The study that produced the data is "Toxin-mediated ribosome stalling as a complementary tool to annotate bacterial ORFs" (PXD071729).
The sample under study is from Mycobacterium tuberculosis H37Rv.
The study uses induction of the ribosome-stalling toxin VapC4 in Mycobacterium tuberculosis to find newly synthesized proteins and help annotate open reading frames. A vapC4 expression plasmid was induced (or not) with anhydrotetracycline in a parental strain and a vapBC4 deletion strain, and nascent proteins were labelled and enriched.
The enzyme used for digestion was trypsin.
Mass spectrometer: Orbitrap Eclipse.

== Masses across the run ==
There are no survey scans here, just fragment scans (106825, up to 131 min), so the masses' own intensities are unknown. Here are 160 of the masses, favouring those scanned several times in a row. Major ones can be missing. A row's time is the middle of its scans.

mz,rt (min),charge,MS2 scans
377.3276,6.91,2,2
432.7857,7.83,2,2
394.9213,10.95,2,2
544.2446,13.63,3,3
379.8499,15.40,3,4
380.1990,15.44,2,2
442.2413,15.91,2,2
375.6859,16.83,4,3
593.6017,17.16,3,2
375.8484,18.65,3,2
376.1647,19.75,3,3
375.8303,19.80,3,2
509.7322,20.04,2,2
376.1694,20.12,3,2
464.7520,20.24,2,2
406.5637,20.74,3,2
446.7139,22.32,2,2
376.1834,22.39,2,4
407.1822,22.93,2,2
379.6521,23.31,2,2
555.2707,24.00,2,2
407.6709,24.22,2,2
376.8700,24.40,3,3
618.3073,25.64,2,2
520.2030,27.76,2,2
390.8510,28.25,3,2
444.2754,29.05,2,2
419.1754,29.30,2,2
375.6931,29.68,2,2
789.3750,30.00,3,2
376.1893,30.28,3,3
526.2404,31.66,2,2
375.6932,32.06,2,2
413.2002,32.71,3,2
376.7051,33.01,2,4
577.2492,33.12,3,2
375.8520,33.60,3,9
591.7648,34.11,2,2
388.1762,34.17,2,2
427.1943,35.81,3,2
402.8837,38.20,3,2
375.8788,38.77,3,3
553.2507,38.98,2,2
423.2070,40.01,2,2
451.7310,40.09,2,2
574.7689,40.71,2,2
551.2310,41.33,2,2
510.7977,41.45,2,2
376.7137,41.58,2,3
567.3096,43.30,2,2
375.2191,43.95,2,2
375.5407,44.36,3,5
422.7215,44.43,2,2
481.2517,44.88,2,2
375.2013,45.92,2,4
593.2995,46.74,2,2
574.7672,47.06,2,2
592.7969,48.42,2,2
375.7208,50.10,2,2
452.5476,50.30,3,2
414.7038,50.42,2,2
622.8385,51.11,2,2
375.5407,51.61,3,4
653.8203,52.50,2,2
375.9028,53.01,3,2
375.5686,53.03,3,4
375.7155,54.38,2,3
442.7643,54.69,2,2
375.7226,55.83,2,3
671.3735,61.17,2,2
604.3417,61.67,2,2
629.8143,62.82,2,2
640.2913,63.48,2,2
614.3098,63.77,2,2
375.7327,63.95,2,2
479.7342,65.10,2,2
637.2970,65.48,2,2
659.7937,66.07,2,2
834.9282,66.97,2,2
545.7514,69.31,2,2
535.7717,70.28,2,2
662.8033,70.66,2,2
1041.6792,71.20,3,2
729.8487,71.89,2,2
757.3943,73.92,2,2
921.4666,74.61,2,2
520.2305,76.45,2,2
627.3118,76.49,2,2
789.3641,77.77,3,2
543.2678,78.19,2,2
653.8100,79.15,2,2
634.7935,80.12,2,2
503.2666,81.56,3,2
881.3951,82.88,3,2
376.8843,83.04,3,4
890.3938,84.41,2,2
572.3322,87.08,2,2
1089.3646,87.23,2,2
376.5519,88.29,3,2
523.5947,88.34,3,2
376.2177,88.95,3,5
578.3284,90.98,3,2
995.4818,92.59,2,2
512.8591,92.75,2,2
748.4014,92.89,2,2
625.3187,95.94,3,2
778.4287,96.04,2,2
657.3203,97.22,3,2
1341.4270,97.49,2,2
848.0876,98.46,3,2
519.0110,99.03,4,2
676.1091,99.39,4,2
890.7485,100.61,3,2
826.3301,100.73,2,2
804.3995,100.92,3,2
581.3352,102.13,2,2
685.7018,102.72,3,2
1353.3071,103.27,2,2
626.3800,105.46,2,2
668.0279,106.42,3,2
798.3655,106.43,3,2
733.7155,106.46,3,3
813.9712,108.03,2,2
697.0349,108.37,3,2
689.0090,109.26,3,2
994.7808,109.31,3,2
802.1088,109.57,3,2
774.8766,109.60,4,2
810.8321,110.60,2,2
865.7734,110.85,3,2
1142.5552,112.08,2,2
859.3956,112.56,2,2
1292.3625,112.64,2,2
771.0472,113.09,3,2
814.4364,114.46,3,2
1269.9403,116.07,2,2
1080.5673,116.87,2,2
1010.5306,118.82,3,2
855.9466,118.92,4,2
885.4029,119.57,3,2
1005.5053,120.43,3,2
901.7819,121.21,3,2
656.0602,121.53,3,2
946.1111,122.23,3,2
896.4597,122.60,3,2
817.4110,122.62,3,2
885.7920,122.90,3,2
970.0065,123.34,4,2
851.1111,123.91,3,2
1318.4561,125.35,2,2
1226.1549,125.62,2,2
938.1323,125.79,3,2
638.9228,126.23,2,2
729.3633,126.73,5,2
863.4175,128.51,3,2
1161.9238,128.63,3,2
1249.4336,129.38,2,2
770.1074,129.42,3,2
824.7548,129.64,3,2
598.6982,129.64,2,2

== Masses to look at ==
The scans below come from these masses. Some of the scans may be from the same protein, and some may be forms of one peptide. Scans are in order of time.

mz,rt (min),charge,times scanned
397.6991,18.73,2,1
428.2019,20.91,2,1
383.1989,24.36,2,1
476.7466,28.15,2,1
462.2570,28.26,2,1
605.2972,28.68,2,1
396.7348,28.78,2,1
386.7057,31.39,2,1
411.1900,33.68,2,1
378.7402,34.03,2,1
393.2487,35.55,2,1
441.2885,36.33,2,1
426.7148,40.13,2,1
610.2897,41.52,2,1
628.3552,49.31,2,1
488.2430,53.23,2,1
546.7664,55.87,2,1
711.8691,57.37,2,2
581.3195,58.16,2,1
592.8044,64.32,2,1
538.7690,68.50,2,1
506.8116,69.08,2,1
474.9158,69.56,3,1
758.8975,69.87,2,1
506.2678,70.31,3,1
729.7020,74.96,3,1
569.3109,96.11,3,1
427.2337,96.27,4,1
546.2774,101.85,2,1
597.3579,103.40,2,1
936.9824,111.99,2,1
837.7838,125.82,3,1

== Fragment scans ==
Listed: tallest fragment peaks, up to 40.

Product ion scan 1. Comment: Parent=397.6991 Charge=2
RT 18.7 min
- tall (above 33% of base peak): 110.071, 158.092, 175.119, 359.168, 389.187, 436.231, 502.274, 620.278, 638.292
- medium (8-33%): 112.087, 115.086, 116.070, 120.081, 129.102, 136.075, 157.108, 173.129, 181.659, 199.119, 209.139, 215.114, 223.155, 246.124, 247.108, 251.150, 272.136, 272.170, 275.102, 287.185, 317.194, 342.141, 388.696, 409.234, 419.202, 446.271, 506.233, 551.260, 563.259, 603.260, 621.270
Possible identities:
* RSDFGGR: confident
Source protein: Probable reductase (Rv1869c, P95146)
Fragment ions: 112.087 (imm. R-NH3), 120.081 (imm. F), 157.108 (y1-H2O), 158.092 (y1-NH3), 175.119 (y1), 215.114 (y2-NH3), 272.136 (y3-NH3), 342.141 (b3-NH3), 359.168 (b3), 388.696 (precursor-H2O++), 389.187 (precursor-NH3++), 419.202 (y4-NH3), 436.231 (y4), 506.233 (b4), 551.260 (y5), 563.259 (b5), 603.260 (b6-NH3), 620.278 (b6), 621.270 (y6-NH3), 638.292 (y6)

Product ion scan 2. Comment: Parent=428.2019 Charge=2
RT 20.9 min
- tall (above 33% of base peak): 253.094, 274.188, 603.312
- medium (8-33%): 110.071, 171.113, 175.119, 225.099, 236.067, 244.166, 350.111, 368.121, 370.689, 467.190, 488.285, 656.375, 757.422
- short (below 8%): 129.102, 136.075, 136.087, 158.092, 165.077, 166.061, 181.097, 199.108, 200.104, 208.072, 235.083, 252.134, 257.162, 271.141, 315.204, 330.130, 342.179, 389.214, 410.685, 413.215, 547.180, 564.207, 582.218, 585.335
Possible identities:
* DHDVDVR: confident
Source protein: Probable reductase (Rv1869c, P95146)
Fragment ions: 110.071 (imm. H), 158.092 (y1-NH3), 175.119 (y1), 225.099 (a2), 235.083 (b2-H2O), 253.094 (b2), 257.162 (y2-NH3), 274.188 (y2), 330.130 (int. DVD), 350.111 (b3-H2O), 368.121 (b3), 370.689 (y6++), 389.214 (y3), 467.190 (b4), 488.285 (y4), 564.207 (b5-H2O), 582.218 (b5), 603.312 (y5)

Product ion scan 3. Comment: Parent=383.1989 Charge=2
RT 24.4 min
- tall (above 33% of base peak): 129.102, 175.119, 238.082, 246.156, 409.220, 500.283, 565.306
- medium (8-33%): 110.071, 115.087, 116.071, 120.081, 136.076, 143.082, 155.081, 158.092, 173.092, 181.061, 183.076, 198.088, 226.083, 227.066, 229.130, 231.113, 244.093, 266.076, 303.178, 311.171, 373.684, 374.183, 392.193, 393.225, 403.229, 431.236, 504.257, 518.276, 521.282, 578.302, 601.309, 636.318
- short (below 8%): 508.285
Possible identities:
* EAGVYAR: fairly confident
Source protein: VWA domain-containing protein (Rv2425c, P71923)
Fragment ions: 136.076 (imm. Y), 158.092 (y1-NH3), 173.092 (a2), 175.119 (y1), 183.076 (b2-H2O), 229.130 (y2-NH3), 246.156 (y2), 392.193 (y3-NH3), 409.220 (y3), 508.285 (y4), 565.306 (y5)

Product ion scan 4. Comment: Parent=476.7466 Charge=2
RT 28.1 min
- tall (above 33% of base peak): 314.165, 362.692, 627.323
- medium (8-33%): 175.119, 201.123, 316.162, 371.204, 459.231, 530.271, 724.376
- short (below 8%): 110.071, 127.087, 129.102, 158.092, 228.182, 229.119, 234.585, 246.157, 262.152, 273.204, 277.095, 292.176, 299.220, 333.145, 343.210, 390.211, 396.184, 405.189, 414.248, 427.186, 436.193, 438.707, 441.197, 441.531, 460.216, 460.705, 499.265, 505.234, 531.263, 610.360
Possible identities:
* VEPPGGSPGR: fairly confident
Source protein: Probable CoA-transferase Rv1866 (Rv1866, P95149)
Fragment ions: 158.092 (y1-NH3), 175.119 (y1), 201.123 (a2), 229.119 (b2), 314.165 (y7++), 362.692 (y8++), 530.271 (y6), 627.323 (y7), 724.376 (y8)

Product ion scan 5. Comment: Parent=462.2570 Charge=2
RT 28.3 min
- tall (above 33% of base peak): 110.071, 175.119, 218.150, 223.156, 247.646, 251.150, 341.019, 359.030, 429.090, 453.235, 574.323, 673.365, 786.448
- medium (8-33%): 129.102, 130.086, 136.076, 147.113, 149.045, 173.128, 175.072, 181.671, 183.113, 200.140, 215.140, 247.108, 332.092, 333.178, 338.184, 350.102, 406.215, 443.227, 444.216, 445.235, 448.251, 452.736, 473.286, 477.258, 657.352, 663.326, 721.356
Possible identities:
* HLAEQGLR: fairly confident
Source protein: Probable cation-transporting ATPase I (ctpI, P9WPS5)
Fragment ions: 110.071 (imm. H), 175.119 (y1), 223.156 (a2), 251.150 (b2), 473.286 (y4), 673.365 (y6), 786.448 (y7)

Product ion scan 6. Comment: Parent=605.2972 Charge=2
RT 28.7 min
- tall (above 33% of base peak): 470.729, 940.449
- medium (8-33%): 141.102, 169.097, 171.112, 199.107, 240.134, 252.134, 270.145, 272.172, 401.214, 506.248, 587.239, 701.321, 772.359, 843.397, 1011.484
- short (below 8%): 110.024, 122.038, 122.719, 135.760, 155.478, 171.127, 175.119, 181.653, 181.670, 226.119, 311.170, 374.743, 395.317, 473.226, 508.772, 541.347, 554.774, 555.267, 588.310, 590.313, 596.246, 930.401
Possible identities:
* TPAPAAGQDEPR: confident
Source protein: Probable CoA-transferase Rv1866 (Rv1866, P95149)
Fragment ions: 141.102 (int. PA-CO), 169.097 (int. PA), 171.112 (a2), 175.119 (y1), 199.107 (b2), 240.134 (int. APA), 252.134 (b3-H2O), 270.145 (b3), 272.172 (y2), 311.170 (int. APAA), 401.214 (y3), 470.729 (y9++), 506.248 (y10++), 554.774 (y11++), 701.321 (y6), 772.359 (y7), 843.397 (y8), 940.449 (y9), 1011.484 (y10)

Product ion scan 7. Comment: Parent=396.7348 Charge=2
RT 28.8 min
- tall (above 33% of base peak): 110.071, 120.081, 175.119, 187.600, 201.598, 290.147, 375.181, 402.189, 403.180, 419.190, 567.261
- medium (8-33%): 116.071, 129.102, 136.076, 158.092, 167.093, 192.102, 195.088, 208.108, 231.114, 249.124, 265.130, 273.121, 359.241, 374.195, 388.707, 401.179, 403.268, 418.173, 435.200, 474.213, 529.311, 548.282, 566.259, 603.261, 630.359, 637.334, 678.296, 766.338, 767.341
Possible identities:
* EFLAGKK: tentative
Source protein: Probable reductase (Rv1869c, P95146), if the peptide is right
Fragment ions: 120.081 (imm. F), 129.102 (y1-H2O), 249.124 (a2), 403.268 (y4)

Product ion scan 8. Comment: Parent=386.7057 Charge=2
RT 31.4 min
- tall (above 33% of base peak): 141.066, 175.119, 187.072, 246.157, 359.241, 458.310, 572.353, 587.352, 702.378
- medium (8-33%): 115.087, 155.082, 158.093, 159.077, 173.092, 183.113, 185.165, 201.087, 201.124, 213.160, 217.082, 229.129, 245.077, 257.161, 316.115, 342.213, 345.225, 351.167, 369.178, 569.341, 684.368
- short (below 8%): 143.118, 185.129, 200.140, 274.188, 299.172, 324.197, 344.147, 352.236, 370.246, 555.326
Possible identities:
* GEPELAR selected as M+1: fairly confident
Source protein: Putative HTH-type transcriptional regulator Rv0890c (Rv0890c, P9WMG1) (or a close relative)
Fragment ions: 158.093 (y1-NH3), 159.077 (a2), 175.119 (y1), 187.072 (b2), 229.129 (y2-NH3), 246.157 (y2), 342.213 (y3-NH3), 359.241 (y3)

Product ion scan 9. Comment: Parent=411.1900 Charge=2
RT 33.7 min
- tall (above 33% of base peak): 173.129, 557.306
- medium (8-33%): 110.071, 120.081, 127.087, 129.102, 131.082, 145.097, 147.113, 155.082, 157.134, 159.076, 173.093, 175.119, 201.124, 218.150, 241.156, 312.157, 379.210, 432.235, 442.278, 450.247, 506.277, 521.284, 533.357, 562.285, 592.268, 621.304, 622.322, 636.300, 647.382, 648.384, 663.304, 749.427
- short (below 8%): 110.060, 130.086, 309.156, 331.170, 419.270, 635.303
Possible identities:
* SAAC(+57.02)WAR: fairly confident
Source protein: Mycofactocin precursor peptide peptidase (mftE, P9WP59)
Fragment ions: 131.082 (a2), 159.076 (b2), 175.119 (y1), 432.235 (y3), 592.268 (y4), 663.304 (y5)

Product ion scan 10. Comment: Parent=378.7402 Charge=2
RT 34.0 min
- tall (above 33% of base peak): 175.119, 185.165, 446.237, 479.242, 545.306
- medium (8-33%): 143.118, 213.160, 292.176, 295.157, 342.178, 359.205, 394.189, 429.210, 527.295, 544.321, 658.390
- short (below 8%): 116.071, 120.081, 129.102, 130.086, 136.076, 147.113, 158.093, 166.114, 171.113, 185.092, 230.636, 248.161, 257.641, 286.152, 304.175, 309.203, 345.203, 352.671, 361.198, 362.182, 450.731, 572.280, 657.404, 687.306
Possible identities:
* VLAVAQR: leaning
* VLAAVQR: doubtful
Different peptides fit this precursor.
Source protein: Probable cation-transporting ATPase I (ctpI, P9WPS5), if the peptide is right
Fragment ions, taking the likeliest candidate: 158.093 (y1-NH3), 175.119 (y1), 185.165 (a2), 213.160 (b2), 286.152 (y2-NH3), 527.295 (y5-NH3), 544.321 (y5), 657.404 (y6)

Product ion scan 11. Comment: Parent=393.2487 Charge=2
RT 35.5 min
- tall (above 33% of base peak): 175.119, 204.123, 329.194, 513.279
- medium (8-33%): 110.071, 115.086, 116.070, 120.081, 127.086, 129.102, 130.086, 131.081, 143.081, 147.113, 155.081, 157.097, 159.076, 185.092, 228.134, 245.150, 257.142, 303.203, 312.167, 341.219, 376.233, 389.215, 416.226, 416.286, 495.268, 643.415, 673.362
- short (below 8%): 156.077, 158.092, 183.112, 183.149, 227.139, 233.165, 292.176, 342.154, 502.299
Possible identities:
* AAGAVIVGK: fairly confident
Source protein: Putative amidase AmiA2 (amiA2, P9WQ99)
Fragment ions: 115.086 (a2), 129.102 (y1-H2O), 130.086 (y1-NH3), 143.081 (b2), 147.113 (y1), 303.203 (y3), 416.286 (y4), 643.415 (y7)

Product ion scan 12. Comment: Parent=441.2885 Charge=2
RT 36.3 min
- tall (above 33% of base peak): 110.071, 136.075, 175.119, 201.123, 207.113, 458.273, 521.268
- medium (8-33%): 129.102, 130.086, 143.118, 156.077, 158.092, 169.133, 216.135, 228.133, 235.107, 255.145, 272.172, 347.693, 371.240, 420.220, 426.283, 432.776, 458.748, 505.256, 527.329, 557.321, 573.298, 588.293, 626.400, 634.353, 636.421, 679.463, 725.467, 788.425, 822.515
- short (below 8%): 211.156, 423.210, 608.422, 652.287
Possible identities:
* RVVAPLAR: confident
Source protein: VWA domain-containing protein (Rv2425c, P71923)
Fragment ions: 158.092 (y1-NH3), 175.119 (y1), 426.283 (b4), 432.776 (precursor-NH3++), 527.329 (y5), 608.422 (a6), 626.400 (y6), 636.421 (b6), 725.467 (y7)

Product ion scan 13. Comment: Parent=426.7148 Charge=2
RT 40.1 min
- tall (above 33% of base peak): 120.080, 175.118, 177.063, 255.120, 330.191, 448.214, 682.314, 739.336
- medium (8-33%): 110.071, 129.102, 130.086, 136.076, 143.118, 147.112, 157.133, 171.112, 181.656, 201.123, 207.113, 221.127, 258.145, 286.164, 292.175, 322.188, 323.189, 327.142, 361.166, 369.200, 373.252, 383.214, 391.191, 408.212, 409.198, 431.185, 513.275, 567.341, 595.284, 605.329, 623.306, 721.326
Possible identities:
* LGSFGTDR: confident
Source protein: Putative amidase AmiA2 (amiA2, P9WQ99)
Fragment ions: 120.080 (imm. F), 143.118 (a2), 171.112 (b2), 175.118 (y1), 258.145 (b3), 361.166 (y7-H2O++), 391.191 (y3), 431.185 (y4-NH3), 448.214 (y4), 595.284 (y5), 682.314 (y6), 721.326 (y7-H2O), 739.336 (y7)

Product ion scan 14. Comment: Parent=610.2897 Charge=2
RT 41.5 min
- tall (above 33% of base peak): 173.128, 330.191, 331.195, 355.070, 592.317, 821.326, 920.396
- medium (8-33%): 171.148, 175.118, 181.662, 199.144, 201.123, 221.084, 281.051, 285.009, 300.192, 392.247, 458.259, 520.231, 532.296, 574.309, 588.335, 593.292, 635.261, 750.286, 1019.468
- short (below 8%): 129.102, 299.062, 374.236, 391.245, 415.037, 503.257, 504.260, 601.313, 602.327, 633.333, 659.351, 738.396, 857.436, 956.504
Possible identities:
* SLVVADDC(+57.02)QGR: confident
Source protein: Putative HTH-type transcriptional regulator Rv0890c (Rv0890c, P9WMG1) (or a close relative)
Fragment ions: 173.128 (a2), 175.118 (y1), 201.123 (b2), 300.192 (b3), 520.231 (y4), 635.261 (y5), 750.286 (y6), 821.326 (y7), 920.396 (y8), 1019.468 (y9)

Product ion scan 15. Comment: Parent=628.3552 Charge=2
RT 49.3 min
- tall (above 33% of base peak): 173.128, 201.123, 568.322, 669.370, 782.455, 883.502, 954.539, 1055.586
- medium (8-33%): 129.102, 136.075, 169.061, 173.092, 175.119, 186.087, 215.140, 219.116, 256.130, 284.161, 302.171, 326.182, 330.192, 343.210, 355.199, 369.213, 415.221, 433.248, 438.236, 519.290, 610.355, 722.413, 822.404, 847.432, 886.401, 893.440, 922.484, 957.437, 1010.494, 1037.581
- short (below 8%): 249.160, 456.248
Possible identities:
* TVTATLTPQPAR: confident
Source protein: Multicopper oxidase MmcO (mmcO, I6WZK7)
Fragment ions: 173.092 (int. TA), 173.128 (a2), 175.119 (y1), 201.123 (b2), 215.140 (int. TL), 284.161 (b3-H2O), 302.171 (b3), 326.182 (y3-NH3), 343.210 (y3), 355.199 (b4-H2O), 433.248 (y8-H2O++), 456.248 (b5-H2O), 519.290 (y10-H2O++), 568.322 (y5), 669.370 (y6), 782.455 (y7), 883.502 (y8), 954.539 (y9), 1037.581 (y10-H2O), 1055.586 (y10)

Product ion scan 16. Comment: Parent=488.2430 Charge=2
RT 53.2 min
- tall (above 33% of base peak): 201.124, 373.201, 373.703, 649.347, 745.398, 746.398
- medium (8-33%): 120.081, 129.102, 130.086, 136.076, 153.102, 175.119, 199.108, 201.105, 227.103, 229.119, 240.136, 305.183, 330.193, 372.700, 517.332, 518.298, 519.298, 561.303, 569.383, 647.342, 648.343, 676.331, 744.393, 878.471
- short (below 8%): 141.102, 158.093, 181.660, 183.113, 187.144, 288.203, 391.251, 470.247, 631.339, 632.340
Possible identities:
* DLADTIGDR: confident
Source protein: Putative HTH-type transcriptional regulator Rv0890c (Rv0890c, P9WMG1) (or a close relative)
Fragment ions: 158.093 (y1-NH3), 175.119 (y1), 201.124 (a2), 229.119 (b2), 561.303 (y5), 676.331 (y6)

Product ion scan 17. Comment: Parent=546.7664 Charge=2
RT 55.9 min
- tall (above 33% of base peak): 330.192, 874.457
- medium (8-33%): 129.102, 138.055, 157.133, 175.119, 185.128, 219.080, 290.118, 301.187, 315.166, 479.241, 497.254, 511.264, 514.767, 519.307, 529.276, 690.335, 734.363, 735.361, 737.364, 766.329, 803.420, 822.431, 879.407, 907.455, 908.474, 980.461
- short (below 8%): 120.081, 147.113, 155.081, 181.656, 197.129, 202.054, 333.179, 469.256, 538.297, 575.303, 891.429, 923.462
Possible identities:
* AM(+15.99)ALDELEGK: confident
Source protein: VWA domain-containing protein (Rv2425c, P71923)
Fragment ions: 129.102 (y1-H2O), 147.113 (y1), 155.081 (b2-CH4SO), 219.080 (b2), 290.118 (b3), 315.166 (y3-H2O), 333.179 (y3), 514.767 (precursor-CH4SO++), 575.303 (y5), 690.335 (y6), 803.420 (y7), 874.457 (y8)

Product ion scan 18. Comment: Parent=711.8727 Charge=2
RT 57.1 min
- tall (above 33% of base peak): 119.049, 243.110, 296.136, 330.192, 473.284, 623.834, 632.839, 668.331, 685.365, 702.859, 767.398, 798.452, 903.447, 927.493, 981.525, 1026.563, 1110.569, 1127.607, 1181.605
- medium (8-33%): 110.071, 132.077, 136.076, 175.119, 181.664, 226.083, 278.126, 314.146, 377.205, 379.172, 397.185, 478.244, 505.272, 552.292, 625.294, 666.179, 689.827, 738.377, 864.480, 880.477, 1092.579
Possible identities:
* SAHTVELPDGAAVR: confident
Source protein: Probable reductase (Rv1869c, P95146)
Fragment ions: 110.071 (imm. H), 175.119 (y1), 278.126 (b3-H2O), 296.136 (b3), 379.172 (b4-H2O), 397.185 (b4), 473.284 (y5), 478.244 (b5-H2O), 505.272 (y10-NH3++), 623.834 (y12-H2O++), 625.294 (b6), 632.839 (y12++), 685.365 (y7), 738.377 (b7), 798.452 (y8), 927.493 (y9), 1026.563 (y10), 1127.607 (y11)
Likely also present: NQAETLVYQTEK, 2+, precursor 712.36. Ions: 243.110 (b2), 314.146 (b3), 377.205 (y3), 668.331 (y5), 767.398 (y6), 880.477 (y7), 981.525 (y8), 1110.569 (y9), 1181.605 (y10)

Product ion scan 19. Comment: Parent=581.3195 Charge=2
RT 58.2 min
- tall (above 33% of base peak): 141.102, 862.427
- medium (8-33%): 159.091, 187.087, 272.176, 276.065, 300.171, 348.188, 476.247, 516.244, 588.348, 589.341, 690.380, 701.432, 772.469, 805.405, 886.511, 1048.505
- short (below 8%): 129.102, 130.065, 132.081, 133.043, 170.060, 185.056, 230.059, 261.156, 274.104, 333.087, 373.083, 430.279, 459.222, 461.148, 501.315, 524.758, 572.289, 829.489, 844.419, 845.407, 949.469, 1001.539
Possible identities:
* LVTLC(+57.02)GTGGVGK: tentative
Source protein: Putative HTH-type transcriptional regulator Rv0890c (Rv0890c, P9WMG1) (or a close relative), if the peptide is right
Fragment ions: 129.102 (y1-H2O), 133.043 (imm. C(cam)), 949.469 (y10)
Likely also present: IWGDTLQSNK, 2+, precursor 581.30. Ions: 261.156 (y2), 300.171 (b2), 348.188 (y3), 476.247 (y4), 690.380 (y6), 805.405 (y7), 862.427 (y8), 1048.505 (y9)

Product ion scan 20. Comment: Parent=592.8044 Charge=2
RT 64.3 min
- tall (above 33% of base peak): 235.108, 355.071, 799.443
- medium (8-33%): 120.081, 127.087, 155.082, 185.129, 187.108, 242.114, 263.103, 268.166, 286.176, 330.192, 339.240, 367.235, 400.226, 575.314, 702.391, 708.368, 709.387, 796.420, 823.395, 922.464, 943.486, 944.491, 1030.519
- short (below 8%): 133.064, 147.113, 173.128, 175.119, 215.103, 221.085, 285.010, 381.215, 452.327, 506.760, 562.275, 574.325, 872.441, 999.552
Possible identities:
* GPSFSSYQALK: confident
Source protein: VWA domain-containing protein (Rv2425c, P71923)
Fragment ions: 120.081 (imm. F), 127.087 (a2), 147.113 (y1), 155.082 (b2), 242.114 (b3), 506.760 (y9-H2O++), 709.387 (y6), 796.420 (y7), 943.486 (y8), 944.491 (y8 iso1), 1030.519 (y9)
Likely also present: LATVPGGLSAAAR, 2+, precursor 592.34. Ions: 175.119 (y1), 185.129 (b2), 286.176 (b3), 702.391 (y8), 799.443 (y9), 999.552 (y11)

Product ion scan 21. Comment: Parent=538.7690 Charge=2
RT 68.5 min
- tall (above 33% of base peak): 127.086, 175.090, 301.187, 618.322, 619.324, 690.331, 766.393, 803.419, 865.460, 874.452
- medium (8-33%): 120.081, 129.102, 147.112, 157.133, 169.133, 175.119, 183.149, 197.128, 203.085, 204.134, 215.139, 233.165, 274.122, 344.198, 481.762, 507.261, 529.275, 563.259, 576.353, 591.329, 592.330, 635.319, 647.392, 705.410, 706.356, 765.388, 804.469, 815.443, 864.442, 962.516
Relative to scan 17, this peptide measures about 15.99 Da lighter. Shared peaks include scan 17's y1, y6, y7 and y8. Moved by the same mass: scan 17's b2 to 203.085, b3 to 274.122.
Possible identities:
* AMALDELEGK: confident
Source protein: VWA domain-containing protein (Rv2425c, P71923)
Fragment ions: 129.102 (y1-H2O), 147.112 (y1), 175.090 (a2), 203.085 (b2), 204.134 (y2), 274.122 (b3), 690.331 (y6), 803.419 (y7), 874.452 (y8)

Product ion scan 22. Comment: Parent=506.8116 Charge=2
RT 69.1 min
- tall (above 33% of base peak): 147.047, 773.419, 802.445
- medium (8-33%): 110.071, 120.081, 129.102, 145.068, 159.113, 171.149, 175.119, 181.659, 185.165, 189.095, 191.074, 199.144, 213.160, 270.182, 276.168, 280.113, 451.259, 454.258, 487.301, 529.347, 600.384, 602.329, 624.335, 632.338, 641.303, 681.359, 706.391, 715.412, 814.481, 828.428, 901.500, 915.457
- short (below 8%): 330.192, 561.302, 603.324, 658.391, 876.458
Possible identities:
* VVVIDGAALR: confident
Source protein: Probable cation-transporting ATPase I (ctpI, P9WPS5)
Fragment ions: 171.149 (a2), 175.119 (y1), 199.144 (b2), 487.301 (y5), 602.329 (y6), 715.412 (y7), 814.481 (y8)

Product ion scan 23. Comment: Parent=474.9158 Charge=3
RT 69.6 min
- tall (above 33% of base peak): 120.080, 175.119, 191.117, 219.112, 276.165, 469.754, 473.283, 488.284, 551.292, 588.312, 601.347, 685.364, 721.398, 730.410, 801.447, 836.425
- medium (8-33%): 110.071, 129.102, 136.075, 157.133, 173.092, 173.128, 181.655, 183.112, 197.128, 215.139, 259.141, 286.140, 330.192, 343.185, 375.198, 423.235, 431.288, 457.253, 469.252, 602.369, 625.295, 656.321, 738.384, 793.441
Same neutral mass as scan 18, in a different charge state, but 12 min later. Recurring here: that scan's b6, b7, y1, y5 and y7.
Possible identities:
* SAHTVELPDGAAVR: fairly confident
Source protein: Probable reductase (Rv1869c, P95146)
Fragment ions: 110.071 (imm. H), 175.119 (y1), 343.185 (y7++), 473.283 (y5), 588.312 (y6), 625.295 (b6), 685.364 (y7), 738.384 (b7)
Likely also present: LDGLQFTR, 2+, precursor 475.26. Ions: 276.165 (y2), 286.140 (b3), 423.235 (y3), 551.292 (y4), 721.398 (y6), 836.425 (y7)

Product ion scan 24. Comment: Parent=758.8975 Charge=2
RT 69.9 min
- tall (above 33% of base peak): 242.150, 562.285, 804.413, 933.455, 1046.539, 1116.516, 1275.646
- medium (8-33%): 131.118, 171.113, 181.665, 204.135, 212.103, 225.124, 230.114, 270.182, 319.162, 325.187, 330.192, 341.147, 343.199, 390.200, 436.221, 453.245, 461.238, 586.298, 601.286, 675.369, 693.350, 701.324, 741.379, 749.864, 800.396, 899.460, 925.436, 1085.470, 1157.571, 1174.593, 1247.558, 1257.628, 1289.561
Possible identities:
* LQTQLEEITAADGK: confident
Source protein: Probable reductase (Rv1869c, P95146)
Fragment ions: 204.135 (y2), 212.103 (int. QT-H2O), 225.124 (b2-NH3), 230.114 (int. QT), 242.150 (b2), 319.162 (y3), 325.187 (b3-H2O), 343.199 (b3), 390.200 (y4), 453.245 (b4-H2O), 461.238 (y5), 562.285 (y6), 675.369 (y7), 693.350 (y13-H2O++), 804.413 (y8), 933.455 (y9), 1046.539 (y10), 1157.571 (y11-NH3), 1174.593 (y11), 1257.628 (y12-H2O), 1275.646 (y12)

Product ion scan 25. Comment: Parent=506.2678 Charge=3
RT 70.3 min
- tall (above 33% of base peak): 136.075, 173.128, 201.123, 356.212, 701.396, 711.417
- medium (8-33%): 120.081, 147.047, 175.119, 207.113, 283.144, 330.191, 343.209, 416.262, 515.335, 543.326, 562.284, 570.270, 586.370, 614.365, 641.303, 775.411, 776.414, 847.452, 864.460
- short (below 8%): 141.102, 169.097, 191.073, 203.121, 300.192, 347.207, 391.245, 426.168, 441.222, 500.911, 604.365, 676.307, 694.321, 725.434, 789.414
Possible identities:
* LQTQLEEITAADGK: tentative
Source protein: Probable reductase (Rv1869c, P95146), if the peptide is right
Fragment ions: 562.284 (y6)
Likely also present: SLVPASLPAR, 2+, precursor 505.80. Ions: 175.119 (y1), 201.123 (b2), 300.192 (b3), 343.209 (y3), 543.326 (y5), 614.365 (y6), 711.417 (y7)

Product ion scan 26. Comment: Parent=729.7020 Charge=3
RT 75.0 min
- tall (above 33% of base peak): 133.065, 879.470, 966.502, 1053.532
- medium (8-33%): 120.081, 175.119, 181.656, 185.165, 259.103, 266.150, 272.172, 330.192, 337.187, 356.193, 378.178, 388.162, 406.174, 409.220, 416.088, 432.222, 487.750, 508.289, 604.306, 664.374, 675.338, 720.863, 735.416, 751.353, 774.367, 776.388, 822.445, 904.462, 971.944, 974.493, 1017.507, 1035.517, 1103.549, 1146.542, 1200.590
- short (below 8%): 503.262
Possible identities:
* GGVAAVSETGVLGDPTTATAAEGR: fairly confident
Source protein: Mycofactocin precursor peptide peptidase (mftE, P9WP59)
Fragment ions: 175.119 (y1), 356.193 (b5), 432.222 (y4), 487.750 (y10++), 503.262 (y5), 604.306 (y6), 675.338 (y7), 776.388 (y8), 974.493 (y10), 1146.542 (y12)

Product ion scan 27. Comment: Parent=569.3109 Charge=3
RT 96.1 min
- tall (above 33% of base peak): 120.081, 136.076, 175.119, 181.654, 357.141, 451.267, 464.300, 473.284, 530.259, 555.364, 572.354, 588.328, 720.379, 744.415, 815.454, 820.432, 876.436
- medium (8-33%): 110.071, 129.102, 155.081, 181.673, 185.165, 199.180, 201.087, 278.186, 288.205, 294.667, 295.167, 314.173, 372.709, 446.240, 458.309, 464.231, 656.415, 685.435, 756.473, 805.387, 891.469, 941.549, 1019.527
Possible identities:
* RPPIPGSDAAGVHYLR: confident
Source protein: Probable reductase (Rv1869c, P95146)
Fragment ions: 110.071 (imm. H), 136.076 (imm. Y), 155.081 (int. PG), 175.119 (y1), 288.205 (y2), 294.667 (y4++), 357.141 (int. PGSD), 372.709 (y6++), 446.240 (b9++), 451.267 (y3), 464.300 (b4), 588.328 (y4), 744.415 (y6), 815.454 (y7), 820.432 (b8), 891.469 (b9), 1019.527 (b11)

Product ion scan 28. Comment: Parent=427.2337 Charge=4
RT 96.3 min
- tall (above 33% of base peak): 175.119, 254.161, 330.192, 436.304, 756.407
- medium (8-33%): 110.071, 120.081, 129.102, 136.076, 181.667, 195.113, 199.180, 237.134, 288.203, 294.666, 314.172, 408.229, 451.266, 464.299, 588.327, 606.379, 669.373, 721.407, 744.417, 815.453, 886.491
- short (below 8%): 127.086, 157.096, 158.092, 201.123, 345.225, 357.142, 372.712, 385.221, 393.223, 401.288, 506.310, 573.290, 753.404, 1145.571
The same neutral mass as scan 27, in a different charge state and at about the same time. Shared peaks include that scan's y1, y2, y3, y4, y4++, y6, y6++ and y7.
Possible identities:
* RPPIPGSDAAGVHYLR: confident
Source protein: Probable reductase (Rv1869c, P95146)
Fragment ions: 110.071 (imm. H), 129.102 (int. GV-CO), 136.076 (imm. Y), 157.096 (int. GV), 158.092 (y1-NH3), 175.119 (y1), 195.113 (int. PP), 237.134 (b2-NH3), 254.161 (b2), 288.203 (y2), 294.666 (y4++), 357.142 (int. PGSD), 372.712 (y6++), 408.229 (y7++), 436.304 (a4), 451.266 (y3), 464.299 (b4), 573.290 (y11++), 588.327 (y4), 744.417 (y6), 815.453 (y7), 886.491 (y8), 1145.571 (y11)

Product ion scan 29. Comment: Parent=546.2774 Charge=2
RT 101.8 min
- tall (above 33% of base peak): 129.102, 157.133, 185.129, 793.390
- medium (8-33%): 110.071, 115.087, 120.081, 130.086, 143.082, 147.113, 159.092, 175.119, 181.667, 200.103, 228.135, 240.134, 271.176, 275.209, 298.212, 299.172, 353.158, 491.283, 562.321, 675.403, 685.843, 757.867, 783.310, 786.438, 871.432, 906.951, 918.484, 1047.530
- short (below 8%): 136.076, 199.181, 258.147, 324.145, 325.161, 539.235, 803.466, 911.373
Possible identities: not identified

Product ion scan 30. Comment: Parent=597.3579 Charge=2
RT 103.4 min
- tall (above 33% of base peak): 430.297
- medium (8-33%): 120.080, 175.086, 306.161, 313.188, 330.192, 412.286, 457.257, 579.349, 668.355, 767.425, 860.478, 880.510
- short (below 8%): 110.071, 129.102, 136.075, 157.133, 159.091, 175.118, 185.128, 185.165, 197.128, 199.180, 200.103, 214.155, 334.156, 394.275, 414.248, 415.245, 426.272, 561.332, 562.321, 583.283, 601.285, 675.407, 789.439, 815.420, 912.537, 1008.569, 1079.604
Possible identities:
* APLPVLLPSMR: fairly confident
Source protein: Mycofactocin precursor peptide peptidase (mftE, P9WP59)
Fragment ions: 175.118 (y1), 306.161 (y2), 912.537 (y8)
Likely also present: IAQLVAGAFFR, 2+, precursor 596.85. Ions: 185.128 (b2), 313.188 (b3), 426.272 (b4), 668.355 (y6), 767.425 (y7), 880.510 (y8), 1008.569 (y9), 1079.604 (y10)

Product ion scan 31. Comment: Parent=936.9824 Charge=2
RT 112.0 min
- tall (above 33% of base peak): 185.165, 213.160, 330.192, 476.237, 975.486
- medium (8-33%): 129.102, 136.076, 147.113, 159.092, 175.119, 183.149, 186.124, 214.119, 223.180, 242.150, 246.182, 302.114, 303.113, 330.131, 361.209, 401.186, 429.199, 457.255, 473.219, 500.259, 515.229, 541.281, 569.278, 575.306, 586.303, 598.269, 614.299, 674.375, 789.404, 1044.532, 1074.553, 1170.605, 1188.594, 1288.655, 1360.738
Possible identities:
* VLAGMNVNVWDVVDDVK: confident
Source protein: Probable reductase (Rv1869c, P95146)
Fragment ions: 129.102 (y1-H2O), 147.113 (y1), 159.092 (imm. W), 185.165 (a2), 186.124 (int. NV-CO), 213.160 (b2), 214.119 (int. NV), 242.150 (int. LAG), 246.182 (y2), 302.114 (int. WD), 303.113 (int. GMN), 330.131 (int. VDD), 361.209 (y3), 401.186 (int. VWD), 429.199 (int. DVVD), 476.237 (y4), 515.229 (int. NVWD), 569.278 (b6-NH3), 575.306 (y5), 586.303 (b6), 674.375 (y6), 789.404 (y7), 975.486 (y8), 1074.553 (y9), 1188.594 (y10)

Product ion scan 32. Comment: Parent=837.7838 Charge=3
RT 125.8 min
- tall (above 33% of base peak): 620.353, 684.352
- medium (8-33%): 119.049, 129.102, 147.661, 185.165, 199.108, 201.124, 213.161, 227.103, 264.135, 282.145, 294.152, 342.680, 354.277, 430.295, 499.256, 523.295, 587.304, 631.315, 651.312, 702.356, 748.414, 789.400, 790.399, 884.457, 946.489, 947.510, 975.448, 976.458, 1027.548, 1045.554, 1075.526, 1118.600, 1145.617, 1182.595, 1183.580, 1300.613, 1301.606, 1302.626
Possible identities:
* VGSIFDIVDVVLAPTTAQPPPM(+15.99)AR selected as M+1: tentative
Source protein: Putative amidase AmiA2 (amiA2, P9WQ99), if the peptide is right
Fragment ions: 129.102 (a2), 294.152 (y5++), 342.680 (y6++), 523.295 (y5-CH4SO), 587.304 (y5), 620.353 (y6-CH4SO), 684.352 (y6), 748.414 (y7-CH4SO), 946.489 (b9), 1027.548 (b10-H2O), 1045.554 (b10), 1118.600 (y11-CH4SO), 1182.595 (y11)

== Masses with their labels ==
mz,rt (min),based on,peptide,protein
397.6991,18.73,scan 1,RSDFGGR,Probable reductase (P95146)
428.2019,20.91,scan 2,DHDVDVR,Probable reductase (P95146)
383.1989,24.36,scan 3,EAGVYAR,VWA domain-containing protein (P71923)
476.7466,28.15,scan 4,VEPPGGSPGR,Rv1866
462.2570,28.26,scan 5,HLAEQGLR,ctpI
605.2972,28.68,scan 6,TPAPAAGQDEPR,Rv1866
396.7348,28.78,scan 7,EFLAGKK (uncertain),"Probable reductase (P95146), if the peptide is right"
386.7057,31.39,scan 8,GEPELAR selected as M+1,Rv0890c (or a close relative)
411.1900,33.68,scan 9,SAAC(+57.02)WAR,mftE
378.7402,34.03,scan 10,VLAVAQR (uncertain),"ctpI, if the peptide is right"
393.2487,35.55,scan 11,AAGAVIVGK,amiA2
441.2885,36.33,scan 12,RVVAPLAR,VWA domain-containing protein (P71923)
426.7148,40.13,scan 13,LGSFGTDR,amiA2
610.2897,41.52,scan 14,SLVVADDC(+57.02)QGR,Rv0890c (or a close relative)
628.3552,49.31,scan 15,TVTATLTPQPAR,mmcO
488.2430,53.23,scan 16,DLADTIGDR,Rv0890c (or a close relative)
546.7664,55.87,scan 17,AM(+15.99)ALDELEGK,VWA domain-containing protein (P71923)
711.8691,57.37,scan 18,SAHTVELPDGAAVR,Probable reductase (P95146)
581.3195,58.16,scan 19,LVTLC(+57.02)GTGGVGK (uncertain),"Rv0890c (or a close relative), if the peptide is right"
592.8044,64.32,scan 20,GPSFSSYQALK,VWA domain-containing protein (P71923)
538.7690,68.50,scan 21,AMALDELEGK,VWA domain-containing protein (P71923)
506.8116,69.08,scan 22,VVVIDGAALR,ctpI
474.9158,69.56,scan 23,SAHTVELPDGAAVR,Probable reductase (P95146)
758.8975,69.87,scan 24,LQTQLEEITAADGK,Probable reductase (P95146)
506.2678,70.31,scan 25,LQTQLEEITAADGK (uncertain),"Probable reductase (P95146), if the peptide is right"
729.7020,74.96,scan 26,GGVAAVSETGVLGDPTTATAAEGR,mftE
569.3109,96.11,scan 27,RPPIPGSDAAGVHYLR,Probable reductase (P95146)
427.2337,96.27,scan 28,RPPIPGSDAAGVHYLR,Probable reductase (P95146)
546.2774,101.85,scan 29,not assigned,-
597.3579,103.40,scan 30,APLPVLLPSMR,mftE
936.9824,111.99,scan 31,VLAGMNVNVWDVVDDVK,Probable reductase (P95146)
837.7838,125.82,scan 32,VGSIFDIVDVVLAPTTAQPPPM(+15.99)AR selected as M+1 (uncertain),"amiA2, if the peptide is right"

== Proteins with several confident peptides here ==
- Scans 1, 2, 18, 23, 24, 27, 28 and 31: 6 peptides of Probable reductase (Rv1869c, P95146). These scans cover residues 25-31, 72-78, 89-102, 116-131, 207-220 and 368-384 of its 411 residues. Scans 7 and 25 may belong here too.
- Scans 3, 12, 17, 20 and 21: 4 peptides of VWA domain-containing protein (Rv2425c, P71923). These scans cover residues 154-174, 254-261 and 373-379 of its 480 residues.
- Scans 4 and 6: 2 peptides of Probable CoA-transferase Rv1866 (Rv1866, P95149). These scans cover residues 30-39 and 358-369 of its 792 residues.
- Scans 5 and 22: 2 peptides of Probable cation-transporting ATPase I (ctpI, P9WPS5). These scans cover residues 422-431 and 1195-1202 of its 1632 residues. Scan 10 may belong here too.
- Scans 8, 14 and 16: 3 peptides of Putative HTH-type transcriptional regulator Rv0890c (Rv0890c, P9WMG1). These scans cover residues 278-288, 520-528 and 698-704 of its 882 residues. Each could also come from a close relative. Scan 19 may belong here too.
- Scans 9, 26 and 30: 3 peptides of Mycofactocin precursor peptide peptidase (mftE, P9WP59). These scans cover residues 114-120, 190-200 and 202-225 of its 251 residues.
- Scans 11 and 13: 2 peptides of Putative amidase AmiA2 (amiA2, P9WQ99). These scans cover residues 126-134 and 406-413 of its 484 residues. Scan 32 may belong here too.